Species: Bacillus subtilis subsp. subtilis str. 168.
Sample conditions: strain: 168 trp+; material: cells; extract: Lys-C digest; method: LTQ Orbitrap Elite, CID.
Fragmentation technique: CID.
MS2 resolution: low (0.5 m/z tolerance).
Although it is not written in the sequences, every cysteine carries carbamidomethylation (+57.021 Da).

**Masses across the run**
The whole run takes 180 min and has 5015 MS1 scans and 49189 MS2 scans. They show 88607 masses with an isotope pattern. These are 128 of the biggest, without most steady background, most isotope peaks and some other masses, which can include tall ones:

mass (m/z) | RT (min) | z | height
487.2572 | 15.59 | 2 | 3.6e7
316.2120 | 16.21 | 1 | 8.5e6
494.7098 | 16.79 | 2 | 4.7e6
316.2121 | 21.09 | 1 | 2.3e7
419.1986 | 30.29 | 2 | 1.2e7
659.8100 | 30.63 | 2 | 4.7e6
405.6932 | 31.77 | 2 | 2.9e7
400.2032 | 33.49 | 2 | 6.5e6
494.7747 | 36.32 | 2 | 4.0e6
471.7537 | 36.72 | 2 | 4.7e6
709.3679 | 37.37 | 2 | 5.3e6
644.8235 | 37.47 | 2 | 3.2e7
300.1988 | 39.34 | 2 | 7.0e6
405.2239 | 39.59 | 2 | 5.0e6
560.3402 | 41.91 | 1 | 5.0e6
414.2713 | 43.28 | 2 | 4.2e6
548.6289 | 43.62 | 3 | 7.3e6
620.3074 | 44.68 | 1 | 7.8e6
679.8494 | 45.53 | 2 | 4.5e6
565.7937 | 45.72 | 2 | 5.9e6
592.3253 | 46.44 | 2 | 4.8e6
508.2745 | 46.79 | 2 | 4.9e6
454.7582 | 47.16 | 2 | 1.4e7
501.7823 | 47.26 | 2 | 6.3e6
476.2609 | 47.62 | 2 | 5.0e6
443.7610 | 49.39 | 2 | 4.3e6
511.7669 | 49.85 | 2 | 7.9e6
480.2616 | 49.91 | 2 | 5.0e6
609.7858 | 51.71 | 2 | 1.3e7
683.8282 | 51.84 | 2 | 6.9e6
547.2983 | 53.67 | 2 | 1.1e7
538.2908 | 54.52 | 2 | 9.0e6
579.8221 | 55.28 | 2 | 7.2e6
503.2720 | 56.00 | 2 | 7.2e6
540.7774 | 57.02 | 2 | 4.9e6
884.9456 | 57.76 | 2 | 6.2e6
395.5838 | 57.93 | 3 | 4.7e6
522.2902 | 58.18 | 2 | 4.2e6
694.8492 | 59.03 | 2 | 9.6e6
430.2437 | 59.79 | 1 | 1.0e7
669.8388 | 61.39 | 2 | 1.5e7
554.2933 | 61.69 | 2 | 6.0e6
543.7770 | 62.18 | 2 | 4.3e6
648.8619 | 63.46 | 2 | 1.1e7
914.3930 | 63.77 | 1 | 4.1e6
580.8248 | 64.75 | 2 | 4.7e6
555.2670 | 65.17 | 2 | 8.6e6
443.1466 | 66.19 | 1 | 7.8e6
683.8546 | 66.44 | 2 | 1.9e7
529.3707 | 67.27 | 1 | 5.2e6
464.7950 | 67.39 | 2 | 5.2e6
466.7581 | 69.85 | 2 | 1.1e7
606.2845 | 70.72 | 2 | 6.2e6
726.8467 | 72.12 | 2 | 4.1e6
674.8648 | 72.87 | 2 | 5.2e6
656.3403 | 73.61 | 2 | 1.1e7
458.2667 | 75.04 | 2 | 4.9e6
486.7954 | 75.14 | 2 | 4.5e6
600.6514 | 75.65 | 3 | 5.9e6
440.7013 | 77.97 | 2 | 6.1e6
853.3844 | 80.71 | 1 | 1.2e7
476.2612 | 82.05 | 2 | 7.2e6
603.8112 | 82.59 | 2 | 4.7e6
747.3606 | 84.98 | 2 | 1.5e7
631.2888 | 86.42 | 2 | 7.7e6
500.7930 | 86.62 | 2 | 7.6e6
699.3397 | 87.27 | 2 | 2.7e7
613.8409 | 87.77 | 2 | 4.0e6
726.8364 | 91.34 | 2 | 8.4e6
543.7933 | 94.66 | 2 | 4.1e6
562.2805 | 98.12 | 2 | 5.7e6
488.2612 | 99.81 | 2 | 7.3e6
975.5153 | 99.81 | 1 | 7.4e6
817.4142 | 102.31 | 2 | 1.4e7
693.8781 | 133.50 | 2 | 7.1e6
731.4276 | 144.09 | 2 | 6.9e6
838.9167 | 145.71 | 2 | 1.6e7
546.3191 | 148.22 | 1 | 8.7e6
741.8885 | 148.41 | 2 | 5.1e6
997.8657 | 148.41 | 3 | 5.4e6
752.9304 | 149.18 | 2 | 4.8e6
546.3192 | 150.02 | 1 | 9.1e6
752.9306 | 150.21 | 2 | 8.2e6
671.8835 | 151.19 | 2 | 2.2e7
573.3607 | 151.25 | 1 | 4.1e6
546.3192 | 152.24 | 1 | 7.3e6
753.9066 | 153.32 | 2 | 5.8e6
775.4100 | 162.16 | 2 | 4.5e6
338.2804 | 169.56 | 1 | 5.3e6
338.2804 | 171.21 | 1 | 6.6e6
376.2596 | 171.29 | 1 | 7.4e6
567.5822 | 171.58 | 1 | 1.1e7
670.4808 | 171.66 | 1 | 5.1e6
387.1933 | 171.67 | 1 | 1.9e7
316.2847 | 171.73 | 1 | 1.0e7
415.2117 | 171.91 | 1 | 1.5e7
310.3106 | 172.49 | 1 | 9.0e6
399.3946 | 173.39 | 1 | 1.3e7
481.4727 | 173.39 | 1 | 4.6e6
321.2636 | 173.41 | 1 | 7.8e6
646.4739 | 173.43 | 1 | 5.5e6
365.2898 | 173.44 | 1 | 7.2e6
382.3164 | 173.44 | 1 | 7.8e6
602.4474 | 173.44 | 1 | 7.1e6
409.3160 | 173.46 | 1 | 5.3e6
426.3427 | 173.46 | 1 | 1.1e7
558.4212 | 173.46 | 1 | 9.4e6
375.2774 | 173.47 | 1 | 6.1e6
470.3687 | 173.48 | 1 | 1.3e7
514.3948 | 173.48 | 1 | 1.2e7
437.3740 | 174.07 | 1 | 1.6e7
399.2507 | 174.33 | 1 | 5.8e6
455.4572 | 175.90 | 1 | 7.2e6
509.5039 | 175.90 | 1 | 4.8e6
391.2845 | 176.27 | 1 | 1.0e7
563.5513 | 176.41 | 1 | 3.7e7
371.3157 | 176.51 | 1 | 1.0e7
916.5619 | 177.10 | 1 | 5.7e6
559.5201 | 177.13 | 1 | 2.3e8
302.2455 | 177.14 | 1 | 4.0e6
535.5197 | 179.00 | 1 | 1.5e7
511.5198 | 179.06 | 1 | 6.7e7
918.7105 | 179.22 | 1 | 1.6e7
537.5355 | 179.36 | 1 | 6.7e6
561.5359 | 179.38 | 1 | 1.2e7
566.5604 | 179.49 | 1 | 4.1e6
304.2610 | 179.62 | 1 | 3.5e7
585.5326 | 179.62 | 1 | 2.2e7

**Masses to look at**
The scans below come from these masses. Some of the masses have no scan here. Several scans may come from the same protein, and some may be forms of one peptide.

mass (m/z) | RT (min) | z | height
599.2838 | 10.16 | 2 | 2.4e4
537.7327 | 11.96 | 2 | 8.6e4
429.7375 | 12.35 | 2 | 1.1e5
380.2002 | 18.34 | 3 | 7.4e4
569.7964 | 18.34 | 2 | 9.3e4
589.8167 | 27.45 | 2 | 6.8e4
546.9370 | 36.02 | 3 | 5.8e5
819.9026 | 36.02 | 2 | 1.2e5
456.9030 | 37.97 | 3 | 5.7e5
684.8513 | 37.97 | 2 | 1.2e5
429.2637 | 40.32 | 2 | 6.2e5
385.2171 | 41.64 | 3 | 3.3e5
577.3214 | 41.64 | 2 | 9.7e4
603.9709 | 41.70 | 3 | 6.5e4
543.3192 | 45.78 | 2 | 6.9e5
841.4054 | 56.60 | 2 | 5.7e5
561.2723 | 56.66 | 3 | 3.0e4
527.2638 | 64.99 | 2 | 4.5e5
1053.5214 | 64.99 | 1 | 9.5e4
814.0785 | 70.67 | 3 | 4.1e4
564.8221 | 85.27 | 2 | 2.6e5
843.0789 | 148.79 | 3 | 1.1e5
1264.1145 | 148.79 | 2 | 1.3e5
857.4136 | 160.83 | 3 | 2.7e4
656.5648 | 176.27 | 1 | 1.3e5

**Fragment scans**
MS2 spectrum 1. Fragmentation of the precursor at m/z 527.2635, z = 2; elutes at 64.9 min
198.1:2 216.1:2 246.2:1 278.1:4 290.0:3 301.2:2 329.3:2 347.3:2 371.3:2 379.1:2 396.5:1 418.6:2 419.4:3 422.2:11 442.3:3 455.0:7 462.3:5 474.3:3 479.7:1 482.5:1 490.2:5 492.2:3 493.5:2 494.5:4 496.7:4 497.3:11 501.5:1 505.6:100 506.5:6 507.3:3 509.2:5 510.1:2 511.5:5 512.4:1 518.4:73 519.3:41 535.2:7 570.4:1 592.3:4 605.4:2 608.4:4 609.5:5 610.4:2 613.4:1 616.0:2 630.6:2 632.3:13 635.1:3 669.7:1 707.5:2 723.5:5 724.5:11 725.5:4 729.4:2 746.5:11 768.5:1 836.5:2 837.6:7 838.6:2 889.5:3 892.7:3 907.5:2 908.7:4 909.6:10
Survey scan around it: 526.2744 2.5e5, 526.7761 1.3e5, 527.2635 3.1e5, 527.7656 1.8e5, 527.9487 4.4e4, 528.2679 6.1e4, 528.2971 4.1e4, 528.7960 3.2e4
Match: [+43.0058]-TYNIGDTVK (fairly confident, 90%)
Protein: Uncharacterized protein YxkC (yxkC, P94356)
Ion assignments: 246.2 is y2; 329.3 is y3-H2O; 347.3 is y3; 422.2 is b3; 462.3 is y4; 518.4 is parent-H2O(2+); 519.3 is y5; 535.2 is b4; 592.3 is b5; 632.3 is y6; 746.5 is y7; 889.5 is b8-H2O; 909.6 is y8

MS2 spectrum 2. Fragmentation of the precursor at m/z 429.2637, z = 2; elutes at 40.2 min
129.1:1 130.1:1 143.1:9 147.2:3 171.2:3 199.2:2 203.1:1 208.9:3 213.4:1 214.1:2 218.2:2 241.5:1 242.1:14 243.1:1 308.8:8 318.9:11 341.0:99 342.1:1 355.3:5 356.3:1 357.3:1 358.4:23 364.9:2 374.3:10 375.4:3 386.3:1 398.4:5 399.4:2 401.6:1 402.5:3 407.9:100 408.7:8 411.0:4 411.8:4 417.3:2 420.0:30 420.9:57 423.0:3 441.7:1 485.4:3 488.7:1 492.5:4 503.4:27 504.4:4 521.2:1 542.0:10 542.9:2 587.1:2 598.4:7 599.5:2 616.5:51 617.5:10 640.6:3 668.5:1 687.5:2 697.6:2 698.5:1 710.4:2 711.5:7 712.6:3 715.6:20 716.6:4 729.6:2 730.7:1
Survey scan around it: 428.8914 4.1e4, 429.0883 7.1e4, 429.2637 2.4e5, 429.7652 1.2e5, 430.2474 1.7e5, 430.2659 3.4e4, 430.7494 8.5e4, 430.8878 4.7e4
Match: [+43.0058]-VVLERAK (leaning, 80%)
Protein: Probable transcriptional regulatory protein YeeI (yeeI, O31509), if the peptide is right
Ion assignments: 143.1 is b1; 147.2 is y1; 242.1 is b2; 308.8 is y5(2+); 355.3 is b3; 358.4 is y6(2+); 374.3 is y3; 375.4 is y3 isotope; 420.0 is parent-H2O(2+); 485.4 is y4-H2O; 503.4 is y4; 504.4 is y4 isotope; 598.4 is y5-H2O; 616.5 is y5; 617.5 is y5 isotope; 640.6 is b5; 711.5 is b6; 712.6 is b6 isotope; 715.6 is y6; 716.6 is y6 isotope

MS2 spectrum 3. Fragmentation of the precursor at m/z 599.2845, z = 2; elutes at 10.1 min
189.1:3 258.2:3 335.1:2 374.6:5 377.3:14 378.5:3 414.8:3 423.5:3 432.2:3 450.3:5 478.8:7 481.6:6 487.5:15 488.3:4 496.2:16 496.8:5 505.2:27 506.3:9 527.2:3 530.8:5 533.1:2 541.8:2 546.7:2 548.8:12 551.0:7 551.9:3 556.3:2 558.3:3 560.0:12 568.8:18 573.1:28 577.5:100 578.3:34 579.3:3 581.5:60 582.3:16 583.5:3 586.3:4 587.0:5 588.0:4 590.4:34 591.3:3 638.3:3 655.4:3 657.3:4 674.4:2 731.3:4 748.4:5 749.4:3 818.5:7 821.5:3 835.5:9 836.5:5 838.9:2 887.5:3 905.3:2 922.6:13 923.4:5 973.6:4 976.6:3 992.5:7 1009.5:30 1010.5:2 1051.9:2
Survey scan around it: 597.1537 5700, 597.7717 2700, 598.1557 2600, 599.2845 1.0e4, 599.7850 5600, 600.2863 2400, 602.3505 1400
Match: TSSSSK[+43.0058]AETEK (fairly confident, 85%)
Protein: Uncharacterized protein YxkC (yxkC, P94356)
Ion assignments: 377.3 is y3; 450.3 is b5; 505.2 is y9(2+); 548.8 is y10(2+); 577.5 is y5; 578.3 is y5 isotope; 590.4 is parent-H2O(2+); 674.4 is b7-H2O; 818.5 is y7-NH3; 821.5 is b8; 835.5 is y7; 836.5 is y7 isotope; 922.6 is y8; 923.4 is y8 isotope; 992.5 is y9-NH3; 1009.5 is y9; 1010.5 is y9 isotope

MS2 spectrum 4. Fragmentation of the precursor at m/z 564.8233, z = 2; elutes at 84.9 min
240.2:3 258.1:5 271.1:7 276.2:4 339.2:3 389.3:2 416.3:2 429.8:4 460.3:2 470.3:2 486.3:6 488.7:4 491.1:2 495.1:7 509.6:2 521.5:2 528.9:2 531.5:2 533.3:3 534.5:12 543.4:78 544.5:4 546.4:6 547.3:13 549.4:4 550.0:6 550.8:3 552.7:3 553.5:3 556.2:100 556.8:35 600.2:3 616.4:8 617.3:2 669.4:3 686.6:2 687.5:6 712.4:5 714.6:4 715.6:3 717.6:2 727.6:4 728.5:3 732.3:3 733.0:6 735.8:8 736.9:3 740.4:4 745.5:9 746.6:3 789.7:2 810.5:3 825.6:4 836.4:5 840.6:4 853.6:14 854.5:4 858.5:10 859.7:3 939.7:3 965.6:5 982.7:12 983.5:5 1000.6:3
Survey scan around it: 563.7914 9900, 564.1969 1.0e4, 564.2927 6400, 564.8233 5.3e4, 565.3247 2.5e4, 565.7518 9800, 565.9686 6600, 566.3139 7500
Match: [+43.0058]-NIIERAIEK (fairly confident, 90%)
Protein: Probable transcriptional regulatory protein YeeI (yeeI, O31509)
Ion assignments: 271.1 is b2; 276.2 is y2; 389.3 is y3; 460.3 is y4; 556.2 is parent-H2O(2+); 616.4 is y5; 617.3 is y5 isotope; 669.4 is b5; 712.4 is a6; 740.4 is b6; 745.5 is y6; 746.6 is y6 isotope; 836.4 is b7-NH3; 840.6 is y7-H2O; 853.6 is b7; 854.5 is b7 isotope; 858.5 is y7; 859.7 is y7 isotope; 965.6 is b8-NH3; 982.7 is b8; 983.5 is b8 isotope

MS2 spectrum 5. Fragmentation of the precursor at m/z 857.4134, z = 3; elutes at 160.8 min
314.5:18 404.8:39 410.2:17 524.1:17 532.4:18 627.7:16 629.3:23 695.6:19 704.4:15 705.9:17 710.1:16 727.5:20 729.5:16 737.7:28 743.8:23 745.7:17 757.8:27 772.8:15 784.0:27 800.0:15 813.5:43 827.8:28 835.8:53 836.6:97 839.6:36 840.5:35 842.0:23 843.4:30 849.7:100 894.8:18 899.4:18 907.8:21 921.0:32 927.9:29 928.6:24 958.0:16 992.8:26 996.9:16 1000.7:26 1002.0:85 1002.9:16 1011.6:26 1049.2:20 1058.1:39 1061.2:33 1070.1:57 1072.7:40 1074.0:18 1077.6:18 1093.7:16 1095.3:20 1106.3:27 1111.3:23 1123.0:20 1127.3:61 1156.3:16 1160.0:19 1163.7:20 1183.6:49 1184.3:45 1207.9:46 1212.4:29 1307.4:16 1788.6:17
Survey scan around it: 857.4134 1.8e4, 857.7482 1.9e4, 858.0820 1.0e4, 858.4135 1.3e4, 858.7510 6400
Match: [+43.0058]-LIDALEDLEDVQQVYHNVDLGE (doubtful, 35%)
Protein: Probable transcriptional regulatory protein YeeI (yeeI, O31509), if the peptide is right
Ion assignments: 532.4 is y5; 629.3 is y6-NH3; 813.5 is b7; 894.8 is b15(2+); 927.9 is y16-H2O(2+); 1002.0 is y17(2+); 1049.2 is y18-H2O(2+); 1058.1 is y18(2+); 1093.7 is y19(2+); 1127.3 is b19(2+); 1183.6 is b20(2+); 1207.9 is y21(2+); 1212.4 is b21(2+)

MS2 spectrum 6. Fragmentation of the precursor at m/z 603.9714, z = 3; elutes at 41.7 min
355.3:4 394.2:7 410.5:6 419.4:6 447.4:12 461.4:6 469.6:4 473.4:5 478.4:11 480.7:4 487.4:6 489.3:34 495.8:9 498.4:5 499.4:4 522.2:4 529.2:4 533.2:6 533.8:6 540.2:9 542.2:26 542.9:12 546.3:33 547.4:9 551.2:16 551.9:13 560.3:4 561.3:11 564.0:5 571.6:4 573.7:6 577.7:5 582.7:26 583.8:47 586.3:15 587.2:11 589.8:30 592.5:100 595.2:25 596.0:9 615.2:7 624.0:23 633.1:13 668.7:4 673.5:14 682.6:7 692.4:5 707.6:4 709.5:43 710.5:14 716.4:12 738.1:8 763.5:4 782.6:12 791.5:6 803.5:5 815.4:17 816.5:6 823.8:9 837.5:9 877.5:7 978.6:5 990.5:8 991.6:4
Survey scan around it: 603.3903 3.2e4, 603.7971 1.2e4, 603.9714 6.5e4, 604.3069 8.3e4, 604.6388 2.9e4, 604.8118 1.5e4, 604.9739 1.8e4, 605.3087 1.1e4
Match: VEDRDTVGTQYVEK[+43.0058]K (leaning, 80%); or VEDRDTVGTQYVEKK[+43.0058] (doubtful, 5%)
Same sequence; the site is what is uncertain.
Protein: Uncharacterized protein YxkC (yxkC, P94356)
Ion assignments, assuming the first: 355.3 is y5(2+); 447.4 is y3; 478.4 is b9-H2O(2+); 487.4 is b9(2+); 489.3 is y8-H2O(2+) or y12(3+); 498.4 is y8(2+); 546.3 is y4; 547.4 is y4 isotope; 551.2 is b10(2+); 624.0 is b11-H2O(2+); 633.1 is b11(2+); 673.5 is b12-H2O(2+); 692.4 is y5-NH3; 709.5 is y5; 710.5 is y5 isotope; 716.4 is b6; 738.1 is b13-H2O(2+); 782.6 is y13-H2O(2+); 791.5 is y13(2+); 815.4 is b7; 816.5 is b7 isotope; 837.5 is y6

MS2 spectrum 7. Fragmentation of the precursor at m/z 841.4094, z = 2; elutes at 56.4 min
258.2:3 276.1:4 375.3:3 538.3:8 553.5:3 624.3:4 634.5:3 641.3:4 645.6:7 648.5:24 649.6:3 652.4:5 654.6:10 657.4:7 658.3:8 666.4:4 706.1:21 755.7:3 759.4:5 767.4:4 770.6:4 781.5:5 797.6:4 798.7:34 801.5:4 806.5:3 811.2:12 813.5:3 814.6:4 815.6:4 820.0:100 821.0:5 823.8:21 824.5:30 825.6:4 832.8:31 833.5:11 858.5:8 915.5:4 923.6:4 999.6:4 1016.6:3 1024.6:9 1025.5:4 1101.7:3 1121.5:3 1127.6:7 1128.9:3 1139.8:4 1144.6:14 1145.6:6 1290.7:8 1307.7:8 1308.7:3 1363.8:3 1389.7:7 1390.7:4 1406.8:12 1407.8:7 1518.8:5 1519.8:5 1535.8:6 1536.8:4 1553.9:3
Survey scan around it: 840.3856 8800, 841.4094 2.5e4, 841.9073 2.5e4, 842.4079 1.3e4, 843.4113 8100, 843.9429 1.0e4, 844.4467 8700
Match: [+43.0058]-VEDRDTVGTQYVEK (fairly confident, 90%)
Protein: Uncharacterized protein YxkC (yxkC, P94356)
Ion assignments: 258.2 is y2-H2O; 276.1 is y2; 375.3 is y3; 538.3 is y4; 641.3 is b5-NH3; 648.5 is y11(2+); 654.6 is b11(2+); 658.3 is b5; 666.4 is y5; 706.1 is y12(2+); 759.4 is b6; 767.4 is y6; 770.6 is y13(2+); 806.5 is y7-H2O; 824.5 is y7; 825.6 is y7 isotope; 832.8 is parent-H2O(2+); 858.5 is b7; 915.5 is b8; 923.6 is y8; 999.6 is b9-NH3; 1016.6 is b9; 1024.6 is y9; 1025.5 is y9 isotope; 1127.6 is b10-NH3; 1144.6 is b10; 1145.6 is b10 isotope; 1290.7 is b11-NH3; 1307.7 is b11; 1308.7 is b11 isotope; 1389.7 is b12-NH3; 1390.7 is b12-NH3 isotope; 1406.8 is b12; 1407.8 is b12 isotope; 1518.8 is b13-NH3; 1519.8 is b13-NH3 isotope; 1535.8 is b13; 1536.8 is b13 isotope

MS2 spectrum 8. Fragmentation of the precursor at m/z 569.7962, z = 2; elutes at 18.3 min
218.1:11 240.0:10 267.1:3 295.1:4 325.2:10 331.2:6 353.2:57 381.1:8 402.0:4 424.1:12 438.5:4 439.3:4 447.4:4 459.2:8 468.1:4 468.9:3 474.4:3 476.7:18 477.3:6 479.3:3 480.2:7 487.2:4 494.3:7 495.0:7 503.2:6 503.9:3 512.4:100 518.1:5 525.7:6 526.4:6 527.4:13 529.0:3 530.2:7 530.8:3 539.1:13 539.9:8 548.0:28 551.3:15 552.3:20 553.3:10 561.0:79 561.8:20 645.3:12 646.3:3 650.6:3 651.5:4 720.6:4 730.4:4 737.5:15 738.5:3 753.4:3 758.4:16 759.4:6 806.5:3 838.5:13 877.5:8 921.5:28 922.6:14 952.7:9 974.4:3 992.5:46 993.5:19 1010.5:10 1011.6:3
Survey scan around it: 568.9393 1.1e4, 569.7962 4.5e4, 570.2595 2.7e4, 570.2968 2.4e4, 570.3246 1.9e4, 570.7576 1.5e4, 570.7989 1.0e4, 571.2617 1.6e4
Match: DANTSRIYAK (confident, 99%)
Protein: Probable transcriptional regulatory protein YeeI (yeeI, O31509)
Ion assignments: 218.1 is y2; 381.1 is y3; 476.7 is y8(2+); 494.3 is y4; 512.4 is y9(2+); 561.0 is parent-H2O(2+); 645.3 is b6; 646.3 is b6 isotope; 730.4 is a7; 737.5 is y6; 738.5 is y6 isotope; 758.4 is b7; 759.4 is b7 isotope; 838.5 is y7; 921.5 is b8; 922.6 is b8 isotope; 952.7 is y8; 974.4 is b9-H2O; 992.5 is b9; 993.5 is b9 isotope

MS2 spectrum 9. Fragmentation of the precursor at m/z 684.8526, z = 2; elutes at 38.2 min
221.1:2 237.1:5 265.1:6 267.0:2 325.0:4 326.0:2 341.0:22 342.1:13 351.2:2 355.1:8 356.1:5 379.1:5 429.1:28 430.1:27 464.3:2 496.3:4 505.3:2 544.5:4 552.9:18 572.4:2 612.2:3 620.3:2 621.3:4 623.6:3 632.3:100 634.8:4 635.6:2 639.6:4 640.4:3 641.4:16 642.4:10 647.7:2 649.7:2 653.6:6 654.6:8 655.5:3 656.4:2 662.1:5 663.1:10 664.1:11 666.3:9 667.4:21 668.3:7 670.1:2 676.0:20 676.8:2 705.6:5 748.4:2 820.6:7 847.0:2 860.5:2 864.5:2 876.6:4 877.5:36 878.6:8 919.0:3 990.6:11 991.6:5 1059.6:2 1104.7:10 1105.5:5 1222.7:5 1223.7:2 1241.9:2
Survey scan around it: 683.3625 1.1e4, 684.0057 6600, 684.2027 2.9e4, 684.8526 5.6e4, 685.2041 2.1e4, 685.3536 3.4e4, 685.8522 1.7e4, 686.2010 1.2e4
Match: TYNIGDTVKTEK (confident, 99%)
Protein: Uncharacterized protein YxkC (yxkC, P94356)
Ion assignments: 237.1 is a2; 265.1 is b2; 351.2 is a3; 379.1 is b3; 464.3 is a4; 505.3 is y4; 552.9 is y10(2+); 676.0 is parent-H2O(2+); 705.6 is y6; 748.4 is b7-NH3; 820.6 is y7; 864.5 is b8; 877.5 is y8; 878.6 is y8 isotope; 990.6 is y9; 991.6 is y9 isotope; 1104.7 is y10; 1222.7 is b11; 1223.7 is b11 isotope

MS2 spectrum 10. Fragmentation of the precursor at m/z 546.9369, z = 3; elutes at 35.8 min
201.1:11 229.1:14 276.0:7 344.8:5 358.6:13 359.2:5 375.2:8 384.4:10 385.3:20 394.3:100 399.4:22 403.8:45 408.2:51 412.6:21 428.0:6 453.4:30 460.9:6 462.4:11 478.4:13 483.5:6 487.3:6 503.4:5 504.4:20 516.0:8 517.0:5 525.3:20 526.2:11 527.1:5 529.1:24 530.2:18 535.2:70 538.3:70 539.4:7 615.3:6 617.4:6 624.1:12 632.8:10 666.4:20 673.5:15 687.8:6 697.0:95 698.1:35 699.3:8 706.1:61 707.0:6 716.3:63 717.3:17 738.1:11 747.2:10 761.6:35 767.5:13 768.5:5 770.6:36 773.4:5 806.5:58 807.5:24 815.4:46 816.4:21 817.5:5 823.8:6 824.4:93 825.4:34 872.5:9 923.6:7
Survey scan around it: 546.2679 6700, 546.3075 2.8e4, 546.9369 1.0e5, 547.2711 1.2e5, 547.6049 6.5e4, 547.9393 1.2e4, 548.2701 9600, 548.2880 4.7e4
Relative to scan 7, this peptide measures about 43.02 Da lighter. Recurring here: scan 7's y3, y4, y5, y6, y7, y8, y12(2+) and y13(2+). Shifted by that mass, divided by the ion's charge: scan 7's b5 to 615.3, b6 to 716.3, b7 to 815.4, b8 to 872.5, b11(2+) to 632.8.
Match: VEDRDTVGTQYVEK (confident, 99%)
Protein: Uncharacterized protein YxkC (yxkC, P94356)
Ion assignments: 201.1 is a2; 229.1 is b2; 276.0 is y2; 358.6 is b6(2+); 375.2 is y3; 384.4 is y6(2+); 399.4 is b7-H2O(2+); 408.2 is b7(2+); 462.4 is y8(2+); 478.4 is b9-H2O(2+); 487.3 is b9(2+); 538.3 is y4; 539.4 is y4 isotope; 615.3 is b5; 632.8 is b11(2+); 666.4 is y5; 673.5 is b12-H2O(2+); 706.1 is y12(2+); 716.3 is b6; 717.3 is b6 isotope; 747.2 is b13(2+); 767.5 is y6; 768.5 is y6 isotope; 770.6 is y13(2+); 815.4 is b7; 816.4 is b7 isotope; 824.4 is y7; 825.4 is y7 isotope; 872.5 is b8; 923.6 is y8

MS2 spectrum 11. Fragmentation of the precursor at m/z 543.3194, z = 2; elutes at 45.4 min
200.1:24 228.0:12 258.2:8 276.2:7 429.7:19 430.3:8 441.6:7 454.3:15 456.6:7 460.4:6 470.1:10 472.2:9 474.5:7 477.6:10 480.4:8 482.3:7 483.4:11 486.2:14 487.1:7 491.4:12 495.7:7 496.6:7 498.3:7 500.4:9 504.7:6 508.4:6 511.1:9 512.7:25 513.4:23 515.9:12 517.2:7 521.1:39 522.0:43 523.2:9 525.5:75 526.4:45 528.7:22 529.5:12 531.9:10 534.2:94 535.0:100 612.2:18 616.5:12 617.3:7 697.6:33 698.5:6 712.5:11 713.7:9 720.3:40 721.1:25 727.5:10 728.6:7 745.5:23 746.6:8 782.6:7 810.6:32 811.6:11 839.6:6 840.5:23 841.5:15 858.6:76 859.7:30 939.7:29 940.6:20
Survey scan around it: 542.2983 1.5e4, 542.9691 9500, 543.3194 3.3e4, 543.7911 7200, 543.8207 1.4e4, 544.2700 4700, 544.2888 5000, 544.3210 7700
Relative to scan 4, this peptide measures about 43.01 Da lighter. Recurring here: that scan's y2, y4, y5, y6 and y7. Moved by the same mass: scan 4's b6 to 697.6, b7 to 810.6, b8 to 939.7.
Match: NIIERAIEK (confident, 99%)
Protein: Probable transcriptional regulatory protein YeeI (yeeI, O31509)
Ion assignments: 276.2 is y2; 460.4 is y4; 534.2 is parent-H2O(2+); 616.5 is y5; 697.6 is b6; 698.5 is b6 isotope; 727.5 is y6-H2O; 745.5 is y6; 746.6 is y6 isotope; 782.6 is a7; 810.6 is b7; 811.6 is b7 isotope; 858.6 is y7; 859.7 is y7 isotope; 939.7 is b8; 940.6 is b8 isotope

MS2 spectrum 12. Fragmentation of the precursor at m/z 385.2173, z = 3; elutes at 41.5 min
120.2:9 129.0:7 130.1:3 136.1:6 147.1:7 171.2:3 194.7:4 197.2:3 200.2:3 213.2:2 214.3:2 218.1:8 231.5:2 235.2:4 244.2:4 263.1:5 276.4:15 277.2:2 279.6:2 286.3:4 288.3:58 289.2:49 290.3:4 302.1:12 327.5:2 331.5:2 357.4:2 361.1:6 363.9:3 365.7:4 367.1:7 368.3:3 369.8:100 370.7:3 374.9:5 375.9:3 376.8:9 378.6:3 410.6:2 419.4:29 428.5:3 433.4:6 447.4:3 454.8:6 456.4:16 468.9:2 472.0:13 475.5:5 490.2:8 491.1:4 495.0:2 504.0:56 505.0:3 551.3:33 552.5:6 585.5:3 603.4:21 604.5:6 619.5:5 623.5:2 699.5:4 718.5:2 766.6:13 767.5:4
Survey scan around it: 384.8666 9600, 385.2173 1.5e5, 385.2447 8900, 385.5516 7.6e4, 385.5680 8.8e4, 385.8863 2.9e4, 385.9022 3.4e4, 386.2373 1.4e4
Match: FGREIYVAAK (confident, 99%)
Protein: Probable transcriptional regulatory protein YeeI (yeeI, O31509)
Ion assignments: 120.2 is imm. F; 136.1 is imm. Y; 147.1 is y1; 200.2 is y2-H2O; 218.1 is y2; 276.4 is y5(2+); 289.2 is y3; 302.1 is b5(2+); 468.9 is b8(2+); 490.2 is b4; 504.0 is y9(2+); 551.3 is y5; 552.5 is y5 isotope; 603.4 is b5; 604.5 is b5 isotope; 766.6 is b6; 767.5 is b6 isotope

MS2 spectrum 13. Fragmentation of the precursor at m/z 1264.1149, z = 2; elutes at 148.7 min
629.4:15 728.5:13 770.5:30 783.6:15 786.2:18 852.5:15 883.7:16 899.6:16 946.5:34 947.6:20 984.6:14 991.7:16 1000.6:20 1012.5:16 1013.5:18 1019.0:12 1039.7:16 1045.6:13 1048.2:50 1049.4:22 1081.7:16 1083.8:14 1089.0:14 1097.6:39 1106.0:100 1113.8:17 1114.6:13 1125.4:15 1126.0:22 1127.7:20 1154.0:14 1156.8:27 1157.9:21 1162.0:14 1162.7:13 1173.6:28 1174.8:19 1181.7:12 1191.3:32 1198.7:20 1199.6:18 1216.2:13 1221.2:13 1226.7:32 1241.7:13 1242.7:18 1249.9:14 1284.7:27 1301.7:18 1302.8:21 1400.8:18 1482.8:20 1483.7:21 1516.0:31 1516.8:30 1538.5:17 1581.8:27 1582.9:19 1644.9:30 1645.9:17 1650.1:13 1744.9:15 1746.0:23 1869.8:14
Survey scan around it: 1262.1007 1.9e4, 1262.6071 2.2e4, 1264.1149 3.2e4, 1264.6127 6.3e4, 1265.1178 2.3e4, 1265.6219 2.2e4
Match: LIDALEDLEDVQQVYHNVDLGE (confident, 99%)
Protein: Probable transcriptional regulatory protein YeeI (yeeI, O31509)
Ion assignments: 629.4 is y6-NH3; 770.5 is b7; 783.6 is y7; 883.7 is b8; 946.5 is y8; 947.6 is y8 isotope; 984.6 is a9; 1012.5 is b9; 1045.6 is y9; 1048.2 is b18(2+); 1127.7 is b10; 1173.6 is y10; 1174.8 is y10 isotope; 1198.7 is a11 or y21-H2O(2+); 1226.7 is b11; 1284.7 is y11-NH3; 1301.7 is y11; 1400.8 is y12; 1482.8 is b13; 1483.7 is b13 isotope; 1516.0 is y13; 1581.8 is b14; 1582.9 is b14 isotope; 1644.9 is y14; 1645.9 is y14 isotope; 1744.9 is b15

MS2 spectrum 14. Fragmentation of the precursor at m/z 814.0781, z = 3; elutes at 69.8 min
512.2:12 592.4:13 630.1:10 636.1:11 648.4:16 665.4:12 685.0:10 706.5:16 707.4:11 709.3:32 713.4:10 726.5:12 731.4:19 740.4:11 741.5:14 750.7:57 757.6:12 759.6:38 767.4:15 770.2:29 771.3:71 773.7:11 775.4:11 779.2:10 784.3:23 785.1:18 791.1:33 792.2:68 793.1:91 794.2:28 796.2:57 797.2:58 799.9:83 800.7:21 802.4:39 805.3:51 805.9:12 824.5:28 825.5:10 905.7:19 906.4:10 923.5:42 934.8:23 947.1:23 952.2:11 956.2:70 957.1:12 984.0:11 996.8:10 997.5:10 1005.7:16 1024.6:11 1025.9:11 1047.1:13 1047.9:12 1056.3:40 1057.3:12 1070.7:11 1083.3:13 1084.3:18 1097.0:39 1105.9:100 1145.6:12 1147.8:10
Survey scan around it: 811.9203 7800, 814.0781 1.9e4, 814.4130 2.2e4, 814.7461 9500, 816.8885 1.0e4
Compared with scan 7, this peptide measures about 758.41 Da heavier. Recurring here: that scan's y6, y7, y8 and y9.
Match: TEVTVTK[+43.0058]VEDRDTVGTQYVEK (fairly confident, 85%)
Protein: Uncharacterized protein YxkC (yxkC, P94356)
Ion assignments: 648.4 is y11(2+) or y5-H2O; 709.3 is b12(2+); 759.6 is b13(2+); 767.4 is y6; 802.4 is b7; 824.5 is y7; 825.5 is y7 isotope; 905.7 is y15(2+); 923.5 is y8; 952.2 is b17(2+); 956.2 is y16(2+); 1005.7 is y17(2+); 1024.6 is y9; 1056.3 is y18(2+); 1083.3 is b19(2+); 1105.9 is y19(2+); 1145.6 is b10; 1147.8 is b20(2+)

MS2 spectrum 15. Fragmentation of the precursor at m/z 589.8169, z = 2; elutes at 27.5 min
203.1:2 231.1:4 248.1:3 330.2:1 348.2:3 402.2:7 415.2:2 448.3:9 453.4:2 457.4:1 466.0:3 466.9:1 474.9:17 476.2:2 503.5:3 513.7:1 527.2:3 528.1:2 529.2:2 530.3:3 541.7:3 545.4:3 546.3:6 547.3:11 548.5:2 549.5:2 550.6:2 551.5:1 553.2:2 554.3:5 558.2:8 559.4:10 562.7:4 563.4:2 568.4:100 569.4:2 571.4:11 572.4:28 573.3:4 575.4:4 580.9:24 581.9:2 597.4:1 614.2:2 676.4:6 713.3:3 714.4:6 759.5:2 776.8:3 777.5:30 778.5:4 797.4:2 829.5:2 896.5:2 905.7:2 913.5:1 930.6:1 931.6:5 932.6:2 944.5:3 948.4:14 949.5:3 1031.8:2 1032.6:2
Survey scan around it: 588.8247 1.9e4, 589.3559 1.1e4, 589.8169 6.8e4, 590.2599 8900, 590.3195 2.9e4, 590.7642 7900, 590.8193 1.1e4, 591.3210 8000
Match: TEK[+43.0058]TEVTVTK (fairly confident, 85%)
Protein: Uncharacterized protein YxkC (yxkC, P94356)
Ion assignments: 231.1 is b2; 248.1 is y2; 402.2 is b3; 448.3 is y4; 474.9 is y8(2+); 529.2 is y5-H2O; 547.3 is y5; 548.5 is y5 isotope; 580.9 is parent-H2O(2+); 676.4 is y6; 713.3 is b6-H2O; 714.4 is b6-NH3; 777.5 is y7; 778.5 is y7 isotope; 948.4 is y8; 949.5 is y8 isotope

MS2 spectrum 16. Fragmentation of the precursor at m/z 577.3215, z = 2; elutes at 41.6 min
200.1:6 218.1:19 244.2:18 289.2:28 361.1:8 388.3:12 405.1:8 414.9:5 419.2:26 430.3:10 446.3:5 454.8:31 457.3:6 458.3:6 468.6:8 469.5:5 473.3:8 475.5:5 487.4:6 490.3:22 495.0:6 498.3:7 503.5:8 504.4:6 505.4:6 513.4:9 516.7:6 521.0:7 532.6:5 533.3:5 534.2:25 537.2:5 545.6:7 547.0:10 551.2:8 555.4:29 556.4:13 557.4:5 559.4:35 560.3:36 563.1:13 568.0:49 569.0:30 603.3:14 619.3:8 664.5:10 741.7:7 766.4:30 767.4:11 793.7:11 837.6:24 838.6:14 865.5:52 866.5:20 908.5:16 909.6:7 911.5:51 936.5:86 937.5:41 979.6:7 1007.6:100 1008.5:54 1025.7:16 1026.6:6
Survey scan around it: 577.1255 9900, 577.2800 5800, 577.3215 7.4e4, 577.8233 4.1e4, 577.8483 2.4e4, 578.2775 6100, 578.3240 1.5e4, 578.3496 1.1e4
Same neutral mass as scan 12, in a different charge state and at about the same time. Recurring here: that scan's b4, b5, b6, y2, y3 and y5.
Match: FGREIYVAAK (confident, 99%)
Protein: Probable transcriptional regulatory protein YeeI (yeeI, O31509)
Ion assignments: 200.1 is y2-H2O; 218.1 is y2; 289.2 is y3; 361.1 is b3; 388.3 is y4; 473.3 is b4-NH3; 475.5 is y8(2+); 490.3 is b4; 533.3 is y5-H2O; 534.2 is y5-NH3; 551.2 is y5; 568.0 is parent-H2O(2+); 603.3 is b5; 664.5 is y6; 766.4 is b6; 767.4 is b6 isotope; 865.5 is b7; 866.5 is b7 isotope; 908.5 is a8; 936.5 is b8; 937.5 is b8 isotope; 979.6 is a9; 1007.6 is b9; 1008.5 is b9 isotope

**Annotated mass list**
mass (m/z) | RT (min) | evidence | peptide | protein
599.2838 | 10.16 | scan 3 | TSSSSK[+43.0058]AETEK | yxkC
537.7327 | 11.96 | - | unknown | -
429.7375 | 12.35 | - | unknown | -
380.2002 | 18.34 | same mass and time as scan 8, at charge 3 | DANTSRIYAK | yeeI
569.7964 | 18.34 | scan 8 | DANTSRIYAK | yeeI
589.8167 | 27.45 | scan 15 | TEK[+43.0058]TEVTVTK | yxkC
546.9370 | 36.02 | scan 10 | VEDRDTVGTQYVEK | yxkC
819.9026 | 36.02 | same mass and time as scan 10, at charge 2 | VEDRDTVGTQYVEK | yxkC
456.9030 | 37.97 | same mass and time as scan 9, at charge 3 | TYNIGDTVKTEK | yxkC
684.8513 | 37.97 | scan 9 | TYNIGDTVKTEK | yxkC
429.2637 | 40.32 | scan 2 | [+43.0058]-VVLERAK (uncertain) | yeeI, if the peptide is right
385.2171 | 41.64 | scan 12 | FGREIYVAAK | yeeI
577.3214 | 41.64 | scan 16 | FGREIYVAAK | yeeI
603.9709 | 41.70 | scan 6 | VEDRDTVGTQYVEK[+43.0058]K (site uncertain) | yxkC
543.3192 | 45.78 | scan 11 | NIIERAIEK | yeeI
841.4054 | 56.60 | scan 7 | [+43.0058]-VEDRDTVGTQYVEK | yxkC
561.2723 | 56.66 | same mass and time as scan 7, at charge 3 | [+43.0058]-VEDRDTVGTQYVEK | yxkC
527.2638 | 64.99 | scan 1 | [+43.0058]-TYNIGDTVK | yxkC
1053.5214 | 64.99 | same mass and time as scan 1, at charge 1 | [+43.0058]-TYNIGDTVK | yxkC
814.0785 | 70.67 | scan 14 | TEVTVTK[+43.0058]VEDRDTVGTQYVEK | yxkC
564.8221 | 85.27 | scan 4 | [+43.0058]-NIIERAIEK | yeeI
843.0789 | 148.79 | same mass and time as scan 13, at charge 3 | LIDALEDLEDVQQVYHNVDLGE | yeeI
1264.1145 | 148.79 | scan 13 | LIDALEDLEDVQQVYHNVDLGE | yeeI
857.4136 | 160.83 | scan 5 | [+43.0058]-LIDALEDLEDVQQVYHNVDLGE (only a guess) | yeeI, if the peptide is right
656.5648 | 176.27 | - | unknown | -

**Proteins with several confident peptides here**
- Scans 1, 3, 6, 7, 9, 10, 14 and 15: 7 peptides of Uncharacterized protein YxkC (yxkC, P94356). These scans cover residues 34-78 of its 180 residues.
- Scans 4, 8, 11, 12, 13 and 16: 4 peptides of Probable transcriptional regulatory protein YeeI (yeeI, O31509). These scans cover residues 16-35, 62-70 and 218-239 of its 239 residues. Scans 2 and 5 may belong here too.